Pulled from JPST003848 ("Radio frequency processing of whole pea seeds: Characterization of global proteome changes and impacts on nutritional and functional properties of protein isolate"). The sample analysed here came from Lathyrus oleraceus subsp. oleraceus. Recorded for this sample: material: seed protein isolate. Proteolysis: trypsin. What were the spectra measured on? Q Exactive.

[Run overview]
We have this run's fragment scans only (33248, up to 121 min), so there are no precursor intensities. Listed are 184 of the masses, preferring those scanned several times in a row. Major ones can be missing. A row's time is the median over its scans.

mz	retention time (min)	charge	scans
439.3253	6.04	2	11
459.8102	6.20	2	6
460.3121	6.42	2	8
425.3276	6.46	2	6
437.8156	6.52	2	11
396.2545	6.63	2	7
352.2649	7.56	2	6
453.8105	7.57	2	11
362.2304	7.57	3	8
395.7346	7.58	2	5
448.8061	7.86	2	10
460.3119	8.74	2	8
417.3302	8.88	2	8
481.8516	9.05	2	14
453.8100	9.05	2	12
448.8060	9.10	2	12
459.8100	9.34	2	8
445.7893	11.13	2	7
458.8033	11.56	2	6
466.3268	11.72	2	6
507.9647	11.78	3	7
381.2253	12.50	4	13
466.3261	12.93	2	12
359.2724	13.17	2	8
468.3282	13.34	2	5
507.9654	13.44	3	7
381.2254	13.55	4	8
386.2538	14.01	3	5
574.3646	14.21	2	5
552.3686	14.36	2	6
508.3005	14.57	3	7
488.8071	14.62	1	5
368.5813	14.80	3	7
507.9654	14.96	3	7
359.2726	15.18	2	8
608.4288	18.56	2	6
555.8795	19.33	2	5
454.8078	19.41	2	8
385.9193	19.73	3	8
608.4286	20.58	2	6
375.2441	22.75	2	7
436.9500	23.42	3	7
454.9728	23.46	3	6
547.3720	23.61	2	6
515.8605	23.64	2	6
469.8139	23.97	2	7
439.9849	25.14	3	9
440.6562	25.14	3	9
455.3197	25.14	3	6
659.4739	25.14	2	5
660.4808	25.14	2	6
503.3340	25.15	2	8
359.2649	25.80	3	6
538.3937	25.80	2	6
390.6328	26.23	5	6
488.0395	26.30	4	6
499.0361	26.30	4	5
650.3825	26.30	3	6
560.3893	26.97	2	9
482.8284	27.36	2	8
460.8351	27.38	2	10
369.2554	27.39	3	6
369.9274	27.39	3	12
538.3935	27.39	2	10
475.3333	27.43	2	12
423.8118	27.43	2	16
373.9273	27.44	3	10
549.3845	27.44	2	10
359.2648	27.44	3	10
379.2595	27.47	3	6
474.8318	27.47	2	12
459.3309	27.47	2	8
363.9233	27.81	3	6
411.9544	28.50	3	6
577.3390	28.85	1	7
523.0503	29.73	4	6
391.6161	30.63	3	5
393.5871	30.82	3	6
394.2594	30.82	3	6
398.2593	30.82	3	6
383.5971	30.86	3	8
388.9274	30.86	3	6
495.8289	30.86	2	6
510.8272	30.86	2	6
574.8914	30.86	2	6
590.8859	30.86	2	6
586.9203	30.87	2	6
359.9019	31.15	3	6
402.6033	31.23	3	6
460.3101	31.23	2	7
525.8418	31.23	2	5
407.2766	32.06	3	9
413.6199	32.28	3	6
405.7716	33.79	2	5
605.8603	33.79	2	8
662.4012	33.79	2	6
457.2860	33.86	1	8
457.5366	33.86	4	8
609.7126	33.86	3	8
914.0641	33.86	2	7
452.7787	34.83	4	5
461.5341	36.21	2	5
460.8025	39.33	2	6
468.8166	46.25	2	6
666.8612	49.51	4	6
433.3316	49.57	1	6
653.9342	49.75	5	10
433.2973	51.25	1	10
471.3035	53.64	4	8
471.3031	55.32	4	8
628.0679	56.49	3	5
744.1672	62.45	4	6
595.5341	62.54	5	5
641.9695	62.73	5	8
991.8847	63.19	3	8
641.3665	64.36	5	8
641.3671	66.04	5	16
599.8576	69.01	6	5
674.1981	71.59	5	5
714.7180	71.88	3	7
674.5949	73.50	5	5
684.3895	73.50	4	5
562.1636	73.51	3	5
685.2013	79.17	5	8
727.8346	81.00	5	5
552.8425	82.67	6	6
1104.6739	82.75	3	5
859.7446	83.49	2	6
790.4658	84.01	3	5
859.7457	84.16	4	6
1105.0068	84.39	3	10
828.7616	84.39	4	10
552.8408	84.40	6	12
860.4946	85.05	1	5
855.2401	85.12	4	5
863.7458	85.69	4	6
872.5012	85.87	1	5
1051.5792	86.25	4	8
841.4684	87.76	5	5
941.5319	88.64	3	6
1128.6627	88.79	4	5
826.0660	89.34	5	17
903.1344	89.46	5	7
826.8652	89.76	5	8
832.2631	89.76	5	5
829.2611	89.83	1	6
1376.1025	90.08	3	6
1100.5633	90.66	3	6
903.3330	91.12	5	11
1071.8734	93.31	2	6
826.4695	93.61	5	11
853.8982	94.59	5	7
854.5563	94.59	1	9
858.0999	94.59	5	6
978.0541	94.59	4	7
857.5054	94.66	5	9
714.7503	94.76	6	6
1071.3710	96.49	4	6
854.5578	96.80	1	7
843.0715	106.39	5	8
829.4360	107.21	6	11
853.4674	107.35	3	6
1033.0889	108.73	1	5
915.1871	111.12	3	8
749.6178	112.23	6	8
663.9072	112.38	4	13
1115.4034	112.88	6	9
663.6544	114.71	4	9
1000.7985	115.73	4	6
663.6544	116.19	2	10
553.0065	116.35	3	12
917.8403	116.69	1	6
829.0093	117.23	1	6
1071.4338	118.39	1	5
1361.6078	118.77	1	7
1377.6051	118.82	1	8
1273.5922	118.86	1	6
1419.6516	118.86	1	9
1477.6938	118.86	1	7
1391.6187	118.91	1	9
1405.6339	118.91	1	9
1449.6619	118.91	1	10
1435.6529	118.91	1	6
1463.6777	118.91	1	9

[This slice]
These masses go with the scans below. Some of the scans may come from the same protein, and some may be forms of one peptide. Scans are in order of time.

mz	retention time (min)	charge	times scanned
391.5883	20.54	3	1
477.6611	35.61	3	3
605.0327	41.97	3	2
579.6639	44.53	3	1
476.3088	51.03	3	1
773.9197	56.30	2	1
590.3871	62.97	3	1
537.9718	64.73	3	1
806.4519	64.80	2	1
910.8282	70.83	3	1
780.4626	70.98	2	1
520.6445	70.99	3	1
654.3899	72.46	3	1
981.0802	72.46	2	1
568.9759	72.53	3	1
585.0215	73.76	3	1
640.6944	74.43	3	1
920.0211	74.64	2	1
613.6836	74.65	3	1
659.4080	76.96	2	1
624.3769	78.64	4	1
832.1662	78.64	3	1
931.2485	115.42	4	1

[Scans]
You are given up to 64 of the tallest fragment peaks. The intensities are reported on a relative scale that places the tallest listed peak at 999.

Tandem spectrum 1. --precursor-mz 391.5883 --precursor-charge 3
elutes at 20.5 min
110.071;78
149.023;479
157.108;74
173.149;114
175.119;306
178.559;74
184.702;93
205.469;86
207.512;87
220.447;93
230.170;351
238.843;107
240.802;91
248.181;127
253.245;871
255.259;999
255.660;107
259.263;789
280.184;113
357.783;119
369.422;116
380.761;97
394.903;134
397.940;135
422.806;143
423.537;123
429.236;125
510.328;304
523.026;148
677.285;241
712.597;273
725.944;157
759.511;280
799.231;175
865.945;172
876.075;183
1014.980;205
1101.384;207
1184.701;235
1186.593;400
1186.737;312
Proposed peptide: unknown

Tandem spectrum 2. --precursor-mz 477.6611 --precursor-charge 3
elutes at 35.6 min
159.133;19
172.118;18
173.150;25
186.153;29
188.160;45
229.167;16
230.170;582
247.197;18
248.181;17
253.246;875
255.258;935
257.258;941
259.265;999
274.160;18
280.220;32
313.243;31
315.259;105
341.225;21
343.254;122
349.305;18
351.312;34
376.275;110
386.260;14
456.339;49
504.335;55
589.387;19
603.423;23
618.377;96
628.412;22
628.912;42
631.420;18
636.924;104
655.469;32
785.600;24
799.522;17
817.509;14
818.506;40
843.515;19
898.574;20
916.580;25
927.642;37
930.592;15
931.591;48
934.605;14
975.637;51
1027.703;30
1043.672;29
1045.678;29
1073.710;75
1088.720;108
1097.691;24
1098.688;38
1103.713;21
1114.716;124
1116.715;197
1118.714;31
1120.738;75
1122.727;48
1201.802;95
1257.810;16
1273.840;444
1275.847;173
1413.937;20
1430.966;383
Proposed peptide: unassigned

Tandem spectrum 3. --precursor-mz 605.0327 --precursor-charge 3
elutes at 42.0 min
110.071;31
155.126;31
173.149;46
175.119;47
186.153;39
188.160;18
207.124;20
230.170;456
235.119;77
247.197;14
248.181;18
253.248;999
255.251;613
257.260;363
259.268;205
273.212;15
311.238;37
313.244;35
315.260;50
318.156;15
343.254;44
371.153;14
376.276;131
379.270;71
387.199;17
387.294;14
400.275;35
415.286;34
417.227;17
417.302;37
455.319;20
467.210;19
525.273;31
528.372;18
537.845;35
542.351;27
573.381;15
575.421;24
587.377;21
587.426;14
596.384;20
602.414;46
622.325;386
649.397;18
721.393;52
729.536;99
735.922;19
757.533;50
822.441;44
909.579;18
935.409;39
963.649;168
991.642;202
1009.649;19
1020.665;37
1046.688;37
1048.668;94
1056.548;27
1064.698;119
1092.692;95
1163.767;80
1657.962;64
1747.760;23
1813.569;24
Proposed peptide: [+229.1629]-IGK[+229.1629]PHTVPC[+45.9877]K[+229.1629] (prob. 90%)
Ion assignments: 376.276 [y1] | 525.273 [y2] | 622.325 [y3] | 721.393 [y4] | 822.441 [y5] | 1056.548 [y7] | 735.922 [y9++] | 343.254 [b1] | 400.275 [b2] | 757.533 [b3] | 379.270 [b3++] | 991.642 [b5] | 1092.692 [b6] | 596.384 [b7++] | 537.845 [b6-H2O++] | 587.377 [b7-H2O++] | 315.260 [a1] | 729.536 [a3] | 963.649 [a5] | 1064.698 [a6] | 649.397 [internal GK[+229.1629]PH] | 110.071 [immonium H] | 230.170 [tag ion]

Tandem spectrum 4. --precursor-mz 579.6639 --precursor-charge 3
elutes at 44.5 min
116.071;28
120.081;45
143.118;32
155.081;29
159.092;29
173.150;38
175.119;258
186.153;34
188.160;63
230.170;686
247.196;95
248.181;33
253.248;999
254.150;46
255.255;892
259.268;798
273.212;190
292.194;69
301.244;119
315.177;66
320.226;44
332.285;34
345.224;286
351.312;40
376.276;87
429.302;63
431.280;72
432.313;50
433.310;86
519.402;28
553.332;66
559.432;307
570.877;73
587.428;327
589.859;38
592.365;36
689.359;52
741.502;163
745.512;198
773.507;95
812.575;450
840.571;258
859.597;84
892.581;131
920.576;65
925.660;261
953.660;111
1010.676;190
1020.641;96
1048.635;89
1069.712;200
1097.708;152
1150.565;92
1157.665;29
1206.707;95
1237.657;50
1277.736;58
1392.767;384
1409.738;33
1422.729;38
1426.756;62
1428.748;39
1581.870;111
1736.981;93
Proposed peptide: (tmt)-K(tmt)WFQGTADAVR (prob. 90%)
Ion assignments: 175.119 [y1] | 345.224 [y3] | 689.359 [y7] | 1150.565 [y10] | 587.428 [b1] | 773.507 [b2] | 920.576 [b3] | 1048.635 [b4] | 553.332 [b5++] | 1206.707 [b6] | 1277.736 [b7] | 1392.767 [b8] | 559.432 [a1] | 745.512 [a2] | 892.581 [a3] | 1020.641 [a4] | 1736.981 [prec] | 120.081 [immonium F] | 159.092 [immonium W] | 230.170 [tag ion]

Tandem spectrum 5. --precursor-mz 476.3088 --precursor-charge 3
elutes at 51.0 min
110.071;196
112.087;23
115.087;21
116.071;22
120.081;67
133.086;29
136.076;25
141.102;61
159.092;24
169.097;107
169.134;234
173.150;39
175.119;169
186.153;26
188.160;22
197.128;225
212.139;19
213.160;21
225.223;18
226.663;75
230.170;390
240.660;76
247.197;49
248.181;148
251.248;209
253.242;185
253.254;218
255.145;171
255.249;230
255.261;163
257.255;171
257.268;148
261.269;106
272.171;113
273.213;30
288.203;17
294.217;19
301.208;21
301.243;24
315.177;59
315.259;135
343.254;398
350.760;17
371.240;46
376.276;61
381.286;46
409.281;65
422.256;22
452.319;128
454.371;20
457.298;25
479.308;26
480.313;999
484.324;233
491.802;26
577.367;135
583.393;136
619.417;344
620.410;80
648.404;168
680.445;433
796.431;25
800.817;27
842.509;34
Proposed peptide: (tmt)-LHPAVPVLVPR (prob. 99%)
Ion assignments: 175.119 [y1] | 272.171 [y2] | 371.240 [y3] | 484.324 [y4] | 583.393 [y5] | 680.445 [y6] | 343.254 [b1] | 480.313 [b2] | 240.660 [b2++] | 577.367 [b3] | 648.404 [b4] | 255.145 [y2-NH3] | 315.259 [a1] | 452.319 [a2] | 620.410 [a4] | 141.102 [internal PA-CO] | 169.097 [internal PA] | 169.134 [internal VP-CO] | 197.128 [internal VP] | 213.160 [internal VL] | 409.281 [internal VPVL] | 110.071 [immonium H] | 112.087 [immonium R-NH3] | 230.170 [tag ion]

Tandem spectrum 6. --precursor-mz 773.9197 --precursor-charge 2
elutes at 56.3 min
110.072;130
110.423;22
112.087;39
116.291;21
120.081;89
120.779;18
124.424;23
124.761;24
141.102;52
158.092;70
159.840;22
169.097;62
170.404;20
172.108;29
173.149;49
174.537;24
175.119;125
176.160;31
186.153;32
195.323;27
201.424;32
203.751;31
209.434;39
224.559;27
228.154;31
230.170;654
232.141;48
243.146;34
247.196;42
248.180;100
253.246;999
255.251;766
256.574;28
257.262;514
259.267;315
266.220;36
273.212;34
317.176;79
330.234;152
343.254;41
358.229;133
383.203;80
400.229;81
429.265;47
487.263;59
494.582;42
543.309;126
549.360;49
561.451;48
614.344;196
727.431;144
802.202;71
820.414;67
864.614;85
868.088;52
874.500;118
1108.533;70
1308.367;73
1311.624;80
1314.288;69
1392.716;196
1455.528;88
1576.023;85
Proposed peptide: (tmt)-QANALFWSPAGR (prob. 99%)
Ion assignments: 175.119 [y1] | 232.141 [y2] | 400.229 [y4] | 487.263 [y5] | 820.414 [y7] | 358.229 [b1] | 429.265 [b2] | 543.309 [b3] | 614.344 [b4] | 727.431 [b5] | 874.500 [b6] | 158.092 [y1-NH3] | 383.203 [y4-NH3] | 330.234 [a1] | 112.087 [immonium R-NH3] | 120.081 [immonium F] | 230.170 [tag ion]

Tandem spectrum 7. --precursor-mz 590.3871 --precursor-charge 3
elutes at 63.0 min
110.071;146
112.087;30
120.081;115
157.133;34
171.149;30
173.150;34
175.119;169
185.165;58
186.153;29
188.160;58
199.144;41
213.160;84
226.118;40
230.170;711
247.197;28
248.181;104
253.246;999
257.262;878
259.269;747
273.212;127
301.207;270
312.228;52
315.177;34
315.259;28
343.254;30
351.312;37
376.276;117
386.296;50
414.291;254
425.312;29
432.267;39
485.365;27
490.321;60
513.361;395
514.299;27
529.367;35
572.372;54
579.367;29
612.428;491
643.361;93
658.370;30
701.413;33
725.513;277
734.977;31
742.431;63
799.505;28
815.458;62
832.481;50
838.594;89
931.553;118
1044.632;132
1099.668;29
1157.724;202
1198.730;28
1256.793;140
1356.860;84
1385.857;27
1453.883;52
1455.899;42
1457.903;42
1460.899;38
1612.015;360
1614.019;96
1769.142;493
Proposed peptide: unidentified

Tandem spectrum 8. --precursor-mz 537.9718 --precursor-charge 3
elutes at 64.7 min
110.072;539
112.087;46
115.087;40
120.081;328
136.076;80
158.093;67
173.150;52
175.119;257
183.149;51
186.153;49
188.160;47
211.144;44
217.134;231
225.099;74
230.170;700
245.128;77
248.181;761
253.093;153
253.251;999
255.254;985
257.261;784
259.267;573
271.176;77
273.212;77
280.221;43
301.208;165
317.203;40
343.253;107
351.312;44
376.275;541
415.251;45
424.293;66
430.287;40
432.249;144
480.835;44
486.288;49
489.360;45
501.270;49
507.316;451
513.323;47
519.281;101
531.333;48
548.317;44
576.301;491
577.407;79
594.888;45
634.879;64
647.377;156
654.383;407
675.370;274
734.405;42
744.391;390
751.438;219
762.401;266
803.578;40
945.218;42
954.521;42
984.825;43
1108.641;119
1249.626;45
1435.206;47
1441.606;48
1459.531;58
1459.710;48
Proposed peptide: (tmt)-AMSGVSVPFMK(tmt) (prob. 99%)
Ion assignments: 376.275 [y1] | 507.316 [y2] | 654.383 [y3] | 751.438 [y4] | 301.208 [b1] | 432.249 [b2] | 519.281 [b3] | 576.301 [b4] | 675.370 [b5] | 762.401 [b6] | 734.405 [y4-NH3] | 501.270 [b3-H2O] | 744.391 [b6-H2O] | 273.212 [a1] | 647.377 [a5] | 120.081 [immonium F] | 230.170 [tag ion]

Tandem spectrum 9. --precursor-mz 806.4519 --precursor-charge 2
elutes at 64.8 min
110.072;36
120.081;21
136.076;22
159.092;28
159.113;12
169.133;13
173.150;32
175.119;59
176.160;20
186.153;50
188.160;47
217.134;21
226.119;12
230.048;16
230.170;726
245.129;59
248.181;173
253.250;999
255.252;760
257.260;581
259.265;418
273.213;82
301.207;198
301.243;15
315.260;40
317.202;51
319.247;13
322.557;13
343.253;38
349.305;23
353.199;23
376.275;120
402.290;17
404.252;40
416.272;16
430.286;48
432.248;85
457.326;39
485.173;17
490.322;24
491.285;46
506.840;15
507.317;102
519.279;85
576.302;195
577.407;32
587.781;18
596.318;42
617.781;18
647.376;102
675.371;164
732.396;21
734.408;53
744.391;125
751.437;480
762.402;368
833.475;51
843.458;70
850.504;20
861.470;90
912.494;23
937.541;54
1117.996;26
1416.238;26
The same neutral mass as scan 8, at another charge and at about the same time. The peaks in common include that scan's b2, b3, b4, b5, b6, y1, y2 and y4.
Proposed peptide: (tmt)-AMSGVSVPFMK(tmt) (prob. 99%)
Ion assignments: 376.275 [y1] | 507.317 [y2] | 751.437 [y4] | 850.504 [y5] | 937.541 [y6] | 301.207 [b1] | 432.248 [b2] | 519.279 [b3] | 576.302 [b4] | 675.371 [b5] | 762.402 [b6] | 861.470 [b7] | 734.408 [y4-NH3] | 833.475 [y5-NH3] | 744.391 [b6-H2O] | 843.458 [b7-H2O] | 273.213 [a1] | 404.252 [a2] | 491.285 [a3] | 647.376 [a5] | 120.081 [immonium F] | 230.170 [tag ion]

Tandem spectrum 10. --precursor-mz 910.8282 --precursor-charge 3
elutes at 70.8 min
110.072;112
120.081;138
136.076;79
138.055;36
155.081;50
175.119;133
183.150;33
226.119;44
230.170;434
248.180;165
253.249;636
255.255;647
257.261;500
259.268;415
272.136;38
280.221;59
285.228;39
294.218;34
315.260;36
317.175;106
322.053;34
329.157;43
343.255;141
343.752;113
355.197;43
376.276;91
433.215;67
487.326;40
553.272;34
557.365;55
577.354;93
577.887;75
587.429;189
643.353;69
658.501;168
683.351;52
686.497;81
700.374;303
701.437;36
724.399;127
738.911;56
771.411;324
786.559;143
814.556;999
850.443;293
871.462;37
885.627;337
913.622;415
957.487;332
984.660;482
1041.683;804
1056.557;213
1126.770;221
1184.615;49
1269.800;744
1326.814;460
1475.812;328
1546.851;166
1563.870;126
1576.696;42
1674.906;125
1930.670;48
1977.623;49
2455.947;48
Proposed peptide: [+229.1629]-K[+229.1629]VQVAGIDGC[+45.9877]AQVWAGPLSGNR (prob. 90%)
Ion assignments: 175.119 [y1] | 433.215 [y4] | 643.353 [y6] | 700.374 [y7] | 771.411 [y8] | 957.487 [y9] | 1056.557 [y10] | 1184.615 [y11] | 1576.696 [y15] | 587.429 [b1] | 294.218 [b1++] | 686.497 [b2] | 343.752 [b2++] | 814.556 [b3] | 913.622 [b4] | 984.660 [b5] | 1041.683 [b6] | 577.887 [b7++] | 1269.800 [b8] | 1326.814 [b9] | 1475.812 [b10] | 1546.851 [b11] | 1674.906 [b12] | 272.136 [y2-NH3] | 329.157 [y3-NH3] | 683.351 [y7-NH3] | 658.501 [a2] | 786.559 [a3] | 885.627 [a4] | 155.081 [internal GP] | 226.119 [internal AGP] | 322.053 [internal DGC[+45.9877]] | 355.197 [internal GPLS] | 230.170 [tag ion]

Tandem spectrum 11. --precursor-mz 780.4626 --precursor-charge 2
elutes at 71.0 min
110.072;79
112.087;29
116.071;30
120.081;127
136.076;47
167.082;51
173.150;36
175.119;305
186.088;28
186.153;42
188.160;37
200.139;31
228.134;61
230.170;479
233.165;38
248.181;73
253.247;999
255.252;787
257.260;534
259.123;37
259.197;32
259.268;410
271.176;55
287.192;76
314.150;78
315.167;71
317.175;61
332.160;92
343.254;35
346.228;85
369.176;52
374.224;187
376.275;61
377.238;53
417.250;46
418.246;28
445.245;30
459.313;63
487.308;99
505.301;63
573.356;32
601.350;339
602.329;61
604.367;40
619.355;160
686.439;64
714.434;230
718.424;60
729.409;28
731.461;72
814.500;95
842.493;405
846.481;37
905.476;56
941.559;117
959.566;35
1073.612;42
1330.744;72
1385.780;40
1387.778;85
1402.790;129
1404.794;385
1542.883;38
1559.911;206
Proposed peptide: (tmt)-GSLNLQVPSFLR (prob. 99%)
Ion assignments: 175.119 [y1] | 619.355 [y5] | 718.424 [y6] | 846.481 [y7] | 959.566 [y8] | 1073.612 [y9] | 287.192 [b1] | 374.224 [b2] | 487.308 [b3] | 601.350 [b4] | 714.434 [b5] | 842.493 [b6] | 941.559 [b7] | 271.176 [y2-NH3] | 418.246 [y3-NH3] | 602.329 [y5-NH3] | 259.197 [a1] | 346.228 [a2] | 459.313 [a3] | 573.356 [a4] | 686.439 [a5] | 814.500 [a6] | 1559.911 [prec] | 314.150 [internal PSF-H2O] | 315.167 [internal SLN] | 332.160 [internal PSF] | 445.245 [internal PSFL] | 112.087 [immonium R-NH3] | 120.081 [immonium F] | 230.170 [tag ion]

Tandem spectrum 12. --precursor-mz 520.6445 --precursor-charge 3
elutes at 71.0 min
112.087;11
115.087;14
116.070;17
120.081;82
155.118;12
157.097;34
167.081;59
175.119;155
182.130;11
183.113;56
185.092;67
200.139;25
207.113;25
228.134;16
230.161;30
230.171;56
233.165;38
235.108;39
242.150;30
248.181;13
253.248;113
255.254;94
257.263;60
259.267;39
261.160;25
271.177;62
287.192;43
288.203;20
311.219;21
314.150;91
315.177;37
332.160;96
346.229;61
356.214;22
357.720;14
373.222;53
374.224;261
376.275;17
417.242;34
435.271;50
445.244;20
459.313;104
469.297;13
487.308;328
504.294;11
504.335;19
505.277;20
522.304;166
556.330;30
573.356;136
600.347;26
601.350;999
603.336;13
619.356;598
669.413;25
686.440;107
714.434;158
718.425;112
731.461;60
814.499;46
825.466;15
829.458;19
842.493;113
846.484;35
The same neutral mass as scan 11, in a different charge state and at about the same time. Shared peaks include scan 11's b3, b4, b5, b6, y1, y5, y6 and y7.
Proposed peptide: (tmt)-GSLNLQVPSFLR (prob. 99%)
Ion assignments: 175.119 [y1] | 288.203 [y2] | 435.271 [y3] | 522.304 [y4] | 619.356 [y5] | 718.425 [y6] | 846.484 [y7] | 287.192 [b1] | 374.224 [b2] | 487.308 [b3] | 601.350 [b4] | 714.434 [b5] | 842.493 [b6] | 271.177 [y2-NH3] | 504.294 [y4-H2O] | 505.277 [y4-NH3] | 829.458 [y7-NH3] | 356.214 [b2-H2O] | 469.297 [b3-H2O] | 825.466 [b6-NH3] | 346.229 [a2] | 459.313 [a3] | 573.356 [a4] | 686.440 [a5] | 814.499 [a6] | 157.097 [internal PS-CO] | 167.081 [internal PS-H2O] | 185.092 [internal PS] | 200.139 [internal LN-CO] | 207.113 [internal SF-CO] | 228.134 [internal LN] | 233.165 [internal FL-CO] | 235.108 [internal SF] | 242.150 [internal LQ] | 261.160 [internal FL] | 314.150 [internal PSF-H2O] | 332.160 [internal PSF] | 445.244 [internal PSFL] | 112.087 [immonium R-NH3] | 120.081 [immonium F] | 230.171 [tag ion]

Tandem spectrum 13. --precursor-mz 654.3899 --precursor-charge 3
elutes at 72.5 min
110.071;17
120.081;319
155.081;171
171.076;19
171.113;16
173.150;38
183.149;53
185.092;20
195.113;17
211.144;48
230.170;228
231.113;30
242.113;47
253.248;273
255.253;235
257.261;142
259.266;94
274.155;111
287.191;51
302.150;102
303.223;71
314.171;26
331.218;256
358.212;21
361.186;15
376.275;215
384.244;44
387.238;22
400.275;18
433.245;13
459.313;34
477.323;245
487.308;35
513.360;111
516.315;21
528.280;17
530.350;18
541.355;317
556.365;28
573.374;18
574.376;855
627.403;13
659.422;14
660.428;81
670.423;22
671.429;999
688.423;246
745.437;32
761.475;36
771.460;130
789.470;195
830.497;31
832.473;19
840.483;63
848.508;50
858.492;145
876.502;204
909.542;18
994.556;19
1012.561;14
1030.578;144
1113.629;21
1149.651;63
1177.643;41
Proposed peptide: (tmt)-TPIFTSPGFLPPTK(tmt) (prob. 99%)
Ion assignments: 376.275 [y1] | 477.323 [y2] | 574.376 [y3] | 671.429 [y4] | 331.218 [b1] | 541.355 [b3] | 688.423 [b4] | 789.470 [b5] | 876.502 [b6] | 1030.578 [b8] | 1177.643 [b9] | 459.313 [y2-H2O] | 556.365 [y3-H2O] | 384.244 [y5-NH3++] | 771.460 [b5-H2O] | 858.492 [b6-H2O] | 1012.561 [b8-H2O] | 303.223 [a1] | 400.275 [a2] | 513.360 [a3] | 660.428 [a4] | 761.475 [a5] | 848.508 [a6] | 1149.651 [a9] | 155.081 [internal PG] | 183.149 [internal PI-CO] | 185.092 [internal SP] | 195.113 [internal PP] | 211.144 [internal PI] | 242.113 [internal SPG] | 302.150 [internal PGF] | 358.212 [internal PIF] | 120.081 [immonium F] | 230.170 [tag ion]

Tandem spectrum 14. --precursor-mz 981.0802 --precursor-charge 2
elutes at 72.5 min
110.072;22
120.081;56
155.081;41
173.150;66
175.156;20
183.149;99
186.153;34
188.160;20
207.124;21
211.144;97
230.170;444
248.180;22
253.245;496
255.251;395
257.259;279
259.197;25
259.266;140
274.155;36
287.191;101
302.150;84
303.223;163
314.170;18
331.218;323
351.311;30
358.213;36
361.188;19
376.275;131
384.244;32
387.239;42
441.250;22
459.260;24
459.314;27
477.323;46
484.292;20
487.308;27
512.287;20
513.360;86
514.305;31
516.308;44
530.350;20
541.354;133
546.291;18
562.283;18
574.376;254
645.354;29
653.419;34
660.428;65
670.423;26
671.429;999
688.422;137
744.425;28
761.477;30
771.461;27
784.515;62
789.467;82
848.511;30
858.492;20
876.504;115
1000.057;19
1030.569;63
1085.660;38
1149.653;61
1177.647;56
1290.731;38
Same neutral mass as scan 13, in a different charge state and at about the same time. The peaks in common include scan 13's b5, b6, b8, b9, y1, y2, y3 and y4.
Proposed peptide: (tmt)-TPIFTSPGFLPPTK(tmt) (prob. 99%)
Ion assignments: 376.275 [y1] | 477.323 [y2] | 574.376 [y3] | 671.429 [y4] | 784.515 [y5] | 1085.660 [y8] | 331.218 [b1] | 541.354 [b3] | 688.422 [b4] | 789.467 [b5] | 876.504 [b6] | 1030.569 [b8] | 1177.647 [b9] | 1290.731 [b10] | 459.314 [y2-H2O] | 653.419 [y4-H2O] | 771.461 [b5-H2O] | 858.492 [b6-H2O] | 303.223 [a1] | 513.360 [a3] | 660.428 [a4] | 761.477 [a5] | 848.511 [a6] | 1149.653 [a9] | 155.081 [internal PG] | 183.149 [internal PI-CO] | 211.144 [internal PI] | 302.150 [internal PGF] | 358.213 [internal PIF] | 459.260 [internal PIFT] | 512.287 [internal PGFLP] | 546.291 [internal PIFTS] | 120.081 [immonium F] | 230.170 [tag ion]

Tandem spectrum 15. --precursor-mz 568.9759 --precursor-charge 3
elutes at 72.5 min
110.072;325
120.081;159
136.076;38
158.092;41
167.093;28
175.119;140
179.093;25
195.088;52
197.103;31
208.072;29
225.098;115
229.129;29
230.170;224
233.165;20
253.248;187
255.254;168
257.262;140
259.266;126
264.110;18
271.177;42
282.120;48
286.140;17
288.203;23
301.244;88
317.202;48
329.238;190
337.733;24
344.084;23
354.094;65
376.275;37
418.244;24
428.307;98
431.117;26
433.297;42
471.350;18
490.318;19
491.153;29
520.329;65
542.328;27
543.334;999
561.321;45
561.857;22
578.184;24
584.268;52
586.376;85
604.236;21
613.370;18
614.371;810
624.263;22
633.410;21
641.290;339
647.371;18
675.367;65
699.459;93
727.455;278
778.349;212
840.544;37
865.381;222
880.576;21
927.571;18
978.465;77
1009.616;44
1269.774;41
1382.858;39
Proposed peptide: [+229.1629]-VVDAIISHGC[+45.9877]FLR (prob. 90%)
Ion assignments: 175.119 [y1] | 288.203 [y2] | 584.268 [y4] | 641.290 [y5] | 778.349 [y6] | 865.381 [y7] | 978.465 [y8] | 329.238 [b1] | 428.307 [b2] | 543.334 [b3] | 614.371 [b4] | 727.455 [b5] | 840.544 [b6] | 927.571 [b7] | 158.092 [y1-NH3] | 271.177 [y2-NH3] | 418.244 [y3-NH3] | 624.263 [y5-NH3] | 301.244 [a1] | 586.376 [a4] | 699.459 [a5] | 167.093 [internal HG-CO] | 195.088 [internal HG] | 197.103 [internal SH-CO] | 225.098 [internal SH] | 264.110 [internal SHG-H2O] | 282.120 [internal SHG] | 286.140 [internal VDA] | 344.084 [internal HGC[+45.9877]] | 354.094 [internal GC[+45.9877]F] | 431.117 [internal SHGC[+45.9877]] | 491.153 [internal HGC[+45.9877]F] | 110.072 [immonium H] | 120.081 [immonium F] | 230.170 [tag ion]

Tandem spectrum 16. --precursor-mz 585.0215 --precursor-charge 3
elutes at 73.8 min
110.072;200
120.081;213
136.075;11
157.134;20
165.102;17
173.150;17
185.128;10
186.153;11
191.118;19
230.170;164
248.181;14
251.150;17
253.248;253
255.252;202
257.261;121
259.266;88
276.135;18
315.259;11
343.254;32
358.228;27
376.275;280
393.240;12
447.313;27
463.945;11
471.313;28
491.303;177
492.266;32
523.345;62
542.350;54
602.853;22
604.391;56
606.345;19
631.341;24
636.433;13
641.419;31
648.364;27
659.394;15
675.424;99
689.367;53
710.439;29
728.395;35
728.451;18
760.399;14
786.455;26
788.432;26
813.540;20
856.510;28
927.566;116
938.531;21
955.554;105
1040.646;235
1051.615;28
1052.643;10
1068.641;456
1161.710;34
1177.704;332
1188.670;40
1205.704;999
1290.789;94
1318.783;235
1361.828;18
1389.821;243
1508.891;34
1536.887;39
Proposed peptide: (tmt)-QLAVSAGFNLFK(tmt) (prob. 90%)
Ion assignments: 376.275 [y1] | 523.345 [y2] | 636.433 [y3] | 358.228 [b1] | 471.313 [b2] | 542.350 [b3] | 641.419 [b4] | 728.451 [b5] | 856.510 [b7] | 710.439 [b5-H2O] | 120.081 [immonium F] | 230.170 [tag ion]
Probably mixed in: (tmt)-FDRPPLLHLAFQALDK(tmt) [z=4] - 491.303 [y2] | 492.266 [b2] | 604.391 [y3] | 648.364 [b3] | 675.424 [y4] | 955.554 [b6] | 1068.641 [b7] | 1205.704 [b8] | 1318.783 [b9] | 1389.821 [b10] | 1536.887 [b11]

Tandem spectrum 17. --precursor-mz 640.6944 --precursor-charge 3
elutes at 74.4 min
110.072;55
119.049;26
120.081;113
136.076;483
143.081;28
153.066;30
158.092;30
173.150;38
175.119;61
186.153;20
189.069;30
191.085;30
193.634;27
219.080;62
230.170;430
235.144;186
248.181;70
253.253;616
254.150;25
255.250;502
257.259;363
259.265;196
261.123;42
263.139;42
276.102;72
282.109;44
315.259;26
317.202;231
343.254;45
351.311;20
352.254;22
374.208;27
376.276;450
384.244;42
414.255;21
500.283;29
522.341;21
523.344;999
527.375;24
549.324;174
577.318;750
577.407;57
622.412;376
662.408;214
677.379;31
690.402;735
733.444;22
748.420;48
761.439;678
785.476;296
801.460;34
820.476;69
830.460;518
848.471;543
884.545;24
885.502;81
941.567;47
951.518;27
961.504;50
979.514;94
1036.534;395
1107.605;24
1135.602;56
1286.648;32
Proposed peptide: (tmt)-SPYIASMGVYVFK(tmt) (prob. 99%)
Ion assignments: 376.276 [y1] | 523.344 [y2] | 622.412 [y3] | 785.476 [y4] | 884.545 [y5] | 941.567 [y6] | 317.202 [b1] | 414.255 [b2] | 577.318 [b3] | 690.402 [b4] | 761.439 [b5] | 848.471 [b6] | 979.514 [b7] | 1036.534 [b8] | 1135.602 [b9] | 830.460 [b6-H2O] | 961.504 [b7-H2O] | 549.324 [a3] | 662.408 [a4] | 733.444 [a5] | 820.476 [a6] | 951.518 [a7] | 1107.605 [a9] | 189.069 [internal MG] | 191.085 [internal SM-CO] | 219.080 [internal SM] | 235.144 [internal VY-CO] | 261.123 [internal PY] | 263.139 [internal VY] | 276.102 [internal SMG] | 374.208 [internal PYI] | 120.081 [immonium F] | 136.076 [immonium Y] | 230.170 [tag ion]

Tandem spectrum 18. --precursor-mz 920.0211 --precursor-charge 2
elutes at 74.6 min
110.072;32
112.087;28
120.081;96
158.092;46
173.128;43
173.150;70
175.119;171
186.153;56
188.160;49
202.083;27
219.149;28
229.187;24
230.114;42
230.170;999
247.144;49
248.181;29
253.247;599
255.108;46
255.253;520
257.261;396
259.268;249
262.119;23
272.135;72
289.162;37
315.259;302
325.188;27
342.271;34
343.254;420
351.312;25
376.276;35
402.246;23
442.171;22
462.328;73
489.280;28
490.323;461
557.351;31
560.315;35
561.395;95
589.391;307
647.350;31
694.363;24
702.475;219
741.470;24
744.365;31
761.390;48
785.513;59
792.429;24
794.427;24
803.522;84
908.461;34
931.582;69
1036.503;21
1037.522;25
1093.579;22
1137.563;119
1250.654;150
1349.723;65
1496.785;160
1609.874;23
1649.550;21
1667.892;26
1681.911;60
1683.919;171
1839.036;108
Proposed peptide: (tmt)-IFVLTQFNSASLNR (prob. 99%)
Ion assignments: 175.119 [y1] | 289.162 [y2] | 402.246 [y3] | 489.280 [y4] | 560.315 [y5] | 647.350 [y6] | 761.390 [y7] | 908.461 [y8] | 1137.563 [y10] | 1250.654 [y11] | 1349.723 [y12] | 1496.785 [y13] | 343.254 [b1] | 490.323 [b2] | 589.391 [b3] | 702.475 [b4] | 803.522 [b5] | 931.582 [b6] | 158.092 [y1-NH3] | 272.135 [y2-NH3] | 744.365 [y7-NH3] | 785.513 [b5-H2O] | 315.259 [a1] | 462.328 [a2] | 561.395 [a3] | 1839.036 [prec] | 202.083 [internal NS] | 219.149 [internal FV-CO] | 230.114 [internal TQ] | 247.144 [internal FV] | 262.119 [internal FN] | 112.087 [immonium R-NH3] | 120.081 [immonium F] | 230.170 [tag ion]

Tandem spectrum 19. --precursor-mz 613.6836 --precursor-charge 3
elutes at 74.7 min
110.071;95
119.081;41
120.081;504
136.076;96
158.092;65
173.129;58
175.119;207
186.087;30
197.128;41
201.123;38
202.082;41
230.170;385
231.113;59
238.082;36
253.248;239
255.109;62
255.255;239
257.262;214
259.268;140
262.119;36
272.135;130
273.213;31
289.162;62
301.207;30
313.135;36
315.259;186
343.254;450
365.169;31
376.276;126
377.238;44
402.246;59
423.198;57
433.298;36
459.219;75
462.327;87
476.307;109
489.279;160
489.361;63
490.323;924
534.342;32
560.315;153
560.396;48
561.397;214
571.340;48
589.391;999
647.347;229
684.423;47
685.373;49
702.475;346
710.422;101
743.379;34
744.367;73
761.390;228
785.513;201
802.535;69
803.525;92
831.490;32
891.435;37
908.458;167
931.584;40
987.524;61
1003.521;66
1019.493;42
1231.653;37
Same neutral mass as scan 18, in a different charge state and at about the same time. Recurring here: scan 18's y1, y2, y3, y4, y5, y6, y7 and y8.
Proposed peptide: (tmt)-IFVLTQFNSASLNR (prob. 99%)
Ion assignments: 175.119 [y1] | 289.162 [y2] | 402.246 [y3] | 489.279 [y4] | 560.315 [y5] | 647.347 [y6] | 761.390 [y7] | 908.458 [y8] | 343.254 [b1] | 490.323 [b2] | 589.391 [b3] | 702.475 [b4] | 803.525 [b5] | 931.584 [b6] | 158.092 [y1-NH3] | 272.135 [y2-NH3] | 743.379 [y7-H2O] | 744.367 [y7-NH3] | 891.435 [y8-NH3] | 1019.493 [y9-NH3] | 785.513 [b5-H2O] | 315.259 [a1] | 462.327 [a2] | 561.397 [a3] | 173.129 [internal SL-CO] | 201.123 [internal SL] | 202.082 [internal NS] | 262.119 [internal FN] | 120.081 [immonium F] | 230.170 [tag ion]

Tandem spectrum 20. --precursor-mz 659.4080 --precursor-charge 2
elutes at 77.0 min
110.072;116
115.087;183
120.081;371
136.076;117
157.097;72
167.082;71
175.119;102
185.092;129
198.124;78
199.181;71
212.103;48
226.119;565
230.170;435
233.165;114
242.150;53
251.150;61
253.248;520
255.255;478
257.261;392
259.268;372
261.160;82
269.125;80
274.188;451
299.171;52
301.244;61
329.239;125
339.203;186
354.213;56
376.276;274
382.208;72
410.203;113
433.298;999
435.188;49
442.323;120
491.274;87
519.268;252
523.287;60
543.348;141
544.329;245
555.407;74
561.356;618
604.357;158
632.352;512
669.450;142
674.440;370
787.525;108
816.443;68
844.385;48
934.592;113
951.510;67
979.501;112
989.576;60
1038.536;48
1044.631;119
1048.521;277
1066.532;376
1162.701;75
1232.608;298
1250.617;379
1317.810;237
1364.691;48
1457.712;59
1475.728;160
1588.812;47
Proposed peptide: (tmt)-VIINIFDVR (prob. 99%)
Ion assignments: 175.119 [y1] | 274.188 [y2] | 382.208 [y6++] | 989.576 [y8] | 329.239 [b1] | 442.323 [b2] | 555.407 [b3] | 669.450 [b4] | 1044.631 [b7] | 301.244 [a1] | 1317.810 [prec] | 120.081 [immonium F] | 230.170 [tag ion]

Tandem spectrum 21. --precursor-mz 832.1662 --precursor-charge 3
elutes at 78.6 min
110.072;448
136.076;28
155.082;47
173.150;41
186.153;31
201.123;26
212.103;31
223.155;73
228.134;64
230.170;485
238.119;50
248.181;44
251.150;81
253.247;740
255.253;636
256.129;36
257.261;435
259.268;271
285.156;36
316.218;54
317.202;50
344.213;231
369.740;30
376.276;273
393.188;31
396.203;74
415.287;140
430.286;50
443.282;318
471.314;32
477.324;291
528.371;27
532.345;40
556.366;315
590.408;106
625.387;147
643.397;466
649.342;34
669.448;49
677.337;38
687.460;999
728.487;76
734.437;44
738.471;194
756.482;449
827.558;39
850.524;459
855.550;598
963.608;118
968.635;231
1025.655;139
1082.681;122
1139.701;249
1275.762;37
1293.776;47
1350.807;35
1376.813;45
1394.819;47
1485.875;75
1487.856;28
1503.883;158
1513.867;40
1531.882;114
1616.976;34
Proposed peptide: (tmt)-NVISIVLGGGPGTHLYPLTK(tmt) (prob. 99%)
Ion assignments: 376.276 [y1] | 477.324 [y2] | 590.408 [y3] | 687.460 [y4] | 850.524 [y5] | 963.608 [y6] | 344.213 [b1] | 443.282 [b2] | 556.366 [b3] | 643.397 [b4] | 756.482 [b5] | 855.550 [b6] | 968.635 [b7] | 1025.655 [b8] | 1082.681 [b9] | 1139.701 [b10] | 1293.776 [b12] | 1394.819 [b13] | 1531.882 [b14] | 669.448 [y4-H2O] | 625.387 [b4-H2O] | 738.471 [b5-H2O] | 1275.762 [b12-H2O] | 1376.813 [b13-H2O] | 1513.867 [b14-H2O] | 316.218 [a1] | 415.287 [a2] | 528.371 [a3] | 728.487 [a5] | 827.558 [a6] | 1503.883 [a14] | 155.082 [internal GP] | 201.123 [internal IS] | 212.103 [internal GGP] | 223.155 [internal HL-CO] | 228.134 [internal LGG] | 238.119 [internal PGT-H2O] | 251.150 [internal HL] | 256.129 [internal PGT] | 285.156 [internal LGGG] | 393.188 [internal PGTH] | 110.072 [immonium H] | 136.076 [immonium Y] | 230.170 [tag ion]

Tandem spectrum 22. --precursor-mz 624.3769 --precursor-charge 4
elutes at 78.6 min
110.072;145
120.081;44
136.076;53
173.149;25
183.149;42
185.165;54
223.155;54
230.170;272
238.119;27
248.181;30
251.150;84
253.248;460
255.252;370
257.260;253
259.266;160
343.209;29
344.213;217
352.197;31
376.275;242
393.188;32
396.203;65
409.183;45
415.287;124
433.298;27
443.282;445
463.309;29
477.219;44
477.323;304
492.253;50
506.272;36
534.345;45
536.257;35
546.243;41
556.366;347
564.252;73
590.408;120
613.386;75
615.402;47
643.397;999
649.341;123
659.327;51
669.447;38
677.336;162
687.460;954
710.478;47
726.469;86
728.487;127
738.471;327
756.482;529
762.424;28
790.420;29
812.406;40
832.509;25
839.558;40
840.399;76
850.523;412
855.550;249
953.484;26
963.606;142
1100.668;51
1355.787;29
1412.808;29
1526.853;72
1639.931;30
The same neutral mass as scan 21, at another charge and at about the same time. Recurring here: scan 21's b5, b6, y1, y2, y3, y4, y5 and y6.
Proposed peptide: (tmt)-NVISIVLGGGPGTHLYPLTK(tmt) (prob. 99%)
Ion assignments: 376.275 [y1] | 477.323 [y2] | 590.408 [y3] | 687.460 [y4] | 850.523 [y5] | 963.606 [y6] | 1100.668 [y7] | 1355.787 [y10] | 1412.808 [y11] | 1526.853 [y13] | 1639.931 [y14] | 344.213 [b1] | 443.282 [b2] | 556.366 [b3] | 643.397 [b4] | 756.482 [b5] | 855.550 [b6] | 669.447 [y4-H2O] | 832.509 [y5-H2O] | 738.471 [b5-H2O] | 415.287 [a2] | 615.402 [a4] | 728.487 [a5] | 223.155 [internal HL-CO] | 251.150 [internal HL] | 352.197 [internal THL] | 393.188 [internal PGTH] | 506.272 [internal PGTHL] | 110.072 [immonium H] | 136.076 [immonium Y] | 230.170 [tag ion]

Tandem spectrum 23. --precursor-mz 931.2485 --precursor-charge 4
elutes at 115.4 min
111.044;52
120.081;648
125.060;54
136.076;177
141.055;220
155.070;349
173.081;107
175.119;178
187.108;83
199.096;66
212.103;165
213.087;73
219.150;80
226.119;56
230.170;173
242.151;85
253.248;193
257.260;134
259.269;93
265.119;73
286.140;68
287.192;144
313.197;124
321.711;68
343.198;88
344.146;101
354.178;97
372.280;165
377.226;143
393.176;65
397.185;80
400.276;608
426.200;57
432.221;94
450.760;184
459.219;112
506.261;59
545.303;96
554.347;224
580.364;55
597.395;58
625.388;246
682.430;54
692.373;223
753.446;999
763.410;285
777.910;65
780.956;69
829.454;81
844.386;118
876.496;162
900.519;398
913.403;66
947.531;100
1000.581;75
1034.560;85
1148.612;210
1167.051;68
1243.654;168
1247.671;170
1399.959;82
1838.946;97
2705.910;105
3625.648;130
Proposed peptide: (tmt)-GIPGAQFVEDVQTYLTQLGLDVNSALAFLQER (prob. 99%)
Ion assignments: 175.119 [y1] | 432.221 [y3] | 545.303 [y4] | 692.373 [y5] | 763.410 [y6] | 876.496 [y7] | 947.531 [y8] | 1034.560 [y9] | 1148.612 [y10] | 1247.671 [y11] | 287.192 [b1] | 400.276 [b2] | 554.347 [b4] | 625.388 [b5] | 753.446 [b6] | 900.519 [b7] | 1243.654 [b10] | 372.280 [a2] | 597.395 [a5] | 226.119 [internal PGA] | 242.151 [internal QL] | 265.119 [internal TY] | 286.140 [internal GLD] | 343.198 [internal LTQ] | 344.146 [internal VED] | 354.178 [internal PGAQ] | 393.176 [internal QTY] | 506.261 [internal QTYL] | 120.081 [immonium F] | 136.076 [immonium Y] | 230.170 [tag ion]

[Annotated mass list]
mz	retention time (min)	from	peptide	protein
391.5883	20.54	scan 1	unknown	-
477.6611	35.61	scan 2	unknown	-
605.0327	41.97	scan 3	[+229.1629]-IGK[+229.1629]PHTVPC[+45.9877]K[+229.1629]	Small ribosomal subunit protein uS5 (A0A9D4W535)
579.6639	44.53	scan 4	(tmt)-K(tmt)WFQGTADAVR	agpl1
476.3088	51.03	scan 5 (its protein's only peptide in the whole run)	(tmt)-LHPAVPVLVPR	Cytochrome P450 71A1 (A0A9D4WUV2) (rests on one peptide)
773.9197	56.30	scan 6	(tmt)-QANALFWSPAGR	Eukaryotic translation initiation factor 3 subunit B (A0A9D4WLU4)
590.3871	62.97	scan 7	unknown	-
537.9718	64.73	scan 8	(tmt)-AMSGVSVPFMK(tmt)	Caffeic acid 3-O-methyltransferase (A0A9D4YJV1)
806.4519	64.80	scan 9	(tmt)-AMSGVSVPFMK(tmt)	Caffeic acid 3-O-methyltransferase (A0A9D4YJV1)
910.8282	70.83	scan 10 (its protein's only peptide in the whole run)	[+229.1629]-K[+229.1629]VQVAGIDGC[+45.9877]AQVWAGPLSGNR	Alpha-galactosidase (A0A9D4WQZ0) (rests on one peptide)
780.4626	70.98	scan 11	(tmt)-GSLNLQVPSFLR	agpl1
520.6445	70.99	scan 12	(tmt)-GSLNLQVPSFLR	agpl1
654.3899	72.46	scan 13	(tmt)-TPIFTSPGFLPPTK(tmt)	agpl1
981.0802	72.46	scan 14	(tmt)-TPIFTSPGFLPPTK(tmt)	agpl1
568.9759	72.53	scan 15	[+229.1629]-VVDAIISHGC[+45.9877]FLR	agpl1
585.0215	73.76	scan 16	(tmt)-QLAVSAGFNLFK(tmt)	Caffeic acid 3-O-methyltransferase (A0A9D4YJV1)
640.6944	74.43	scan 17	(tmt)-SPYIASMGVYVFK(tmt)	agpl1
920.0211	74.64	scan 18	(tmt)-IFVLTQFNSASLNR	agpl1
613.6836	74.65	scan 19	(tmt)-IFVLTQFNSASLNR	agpl1
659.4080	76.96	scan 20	(tmt)-VIINIFDVR	Eukaryotic translation initiation factor 3 subunit B (A0A9D4WLU4)
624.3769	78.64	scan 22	(tmt)-NVISIVLGGGPGTHLYPLTK(tmt)	agpl1
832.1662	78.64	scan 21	(tmt)-NVISIVLGGGPGTHLYPLTK(tmt)	agpl1
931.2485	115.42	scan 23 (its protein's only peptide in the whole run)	(tmt)-GIPGAQFVEDVQTYLTQLGLDVNSALAFLQER	Prefoldin subunit 3 (A0A9D5BN69) (rests on one peptide)

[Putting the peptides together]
- Scans 4, 11, 12, 13, 14, 15, 17, 18, 19, 21 and 22: 7 peptides of Glucose-1-phosphate adenylyltransferase (agpl1, Q43819). These scans cover residues 59-70, 77-96, 127-140, 173-183, 285-297, 368-381 and 387-399 of its 510 residues.
- Scans 6 and 20: 2 peptides of Eukaryotic translation initiation factor 3 subunit B (KIW84_051174, A0A9D4WLU4). These scans cover residues 285-293 and 515-526 of its 719 residues.
- Scans 8, 9 and 16: 2 peptides of Caffeic acid 3-O-methyltransferase (KIW84_010055, A0A9D4YJV1). These scans cover residues 167-177 and 327-338 of its 353 residues.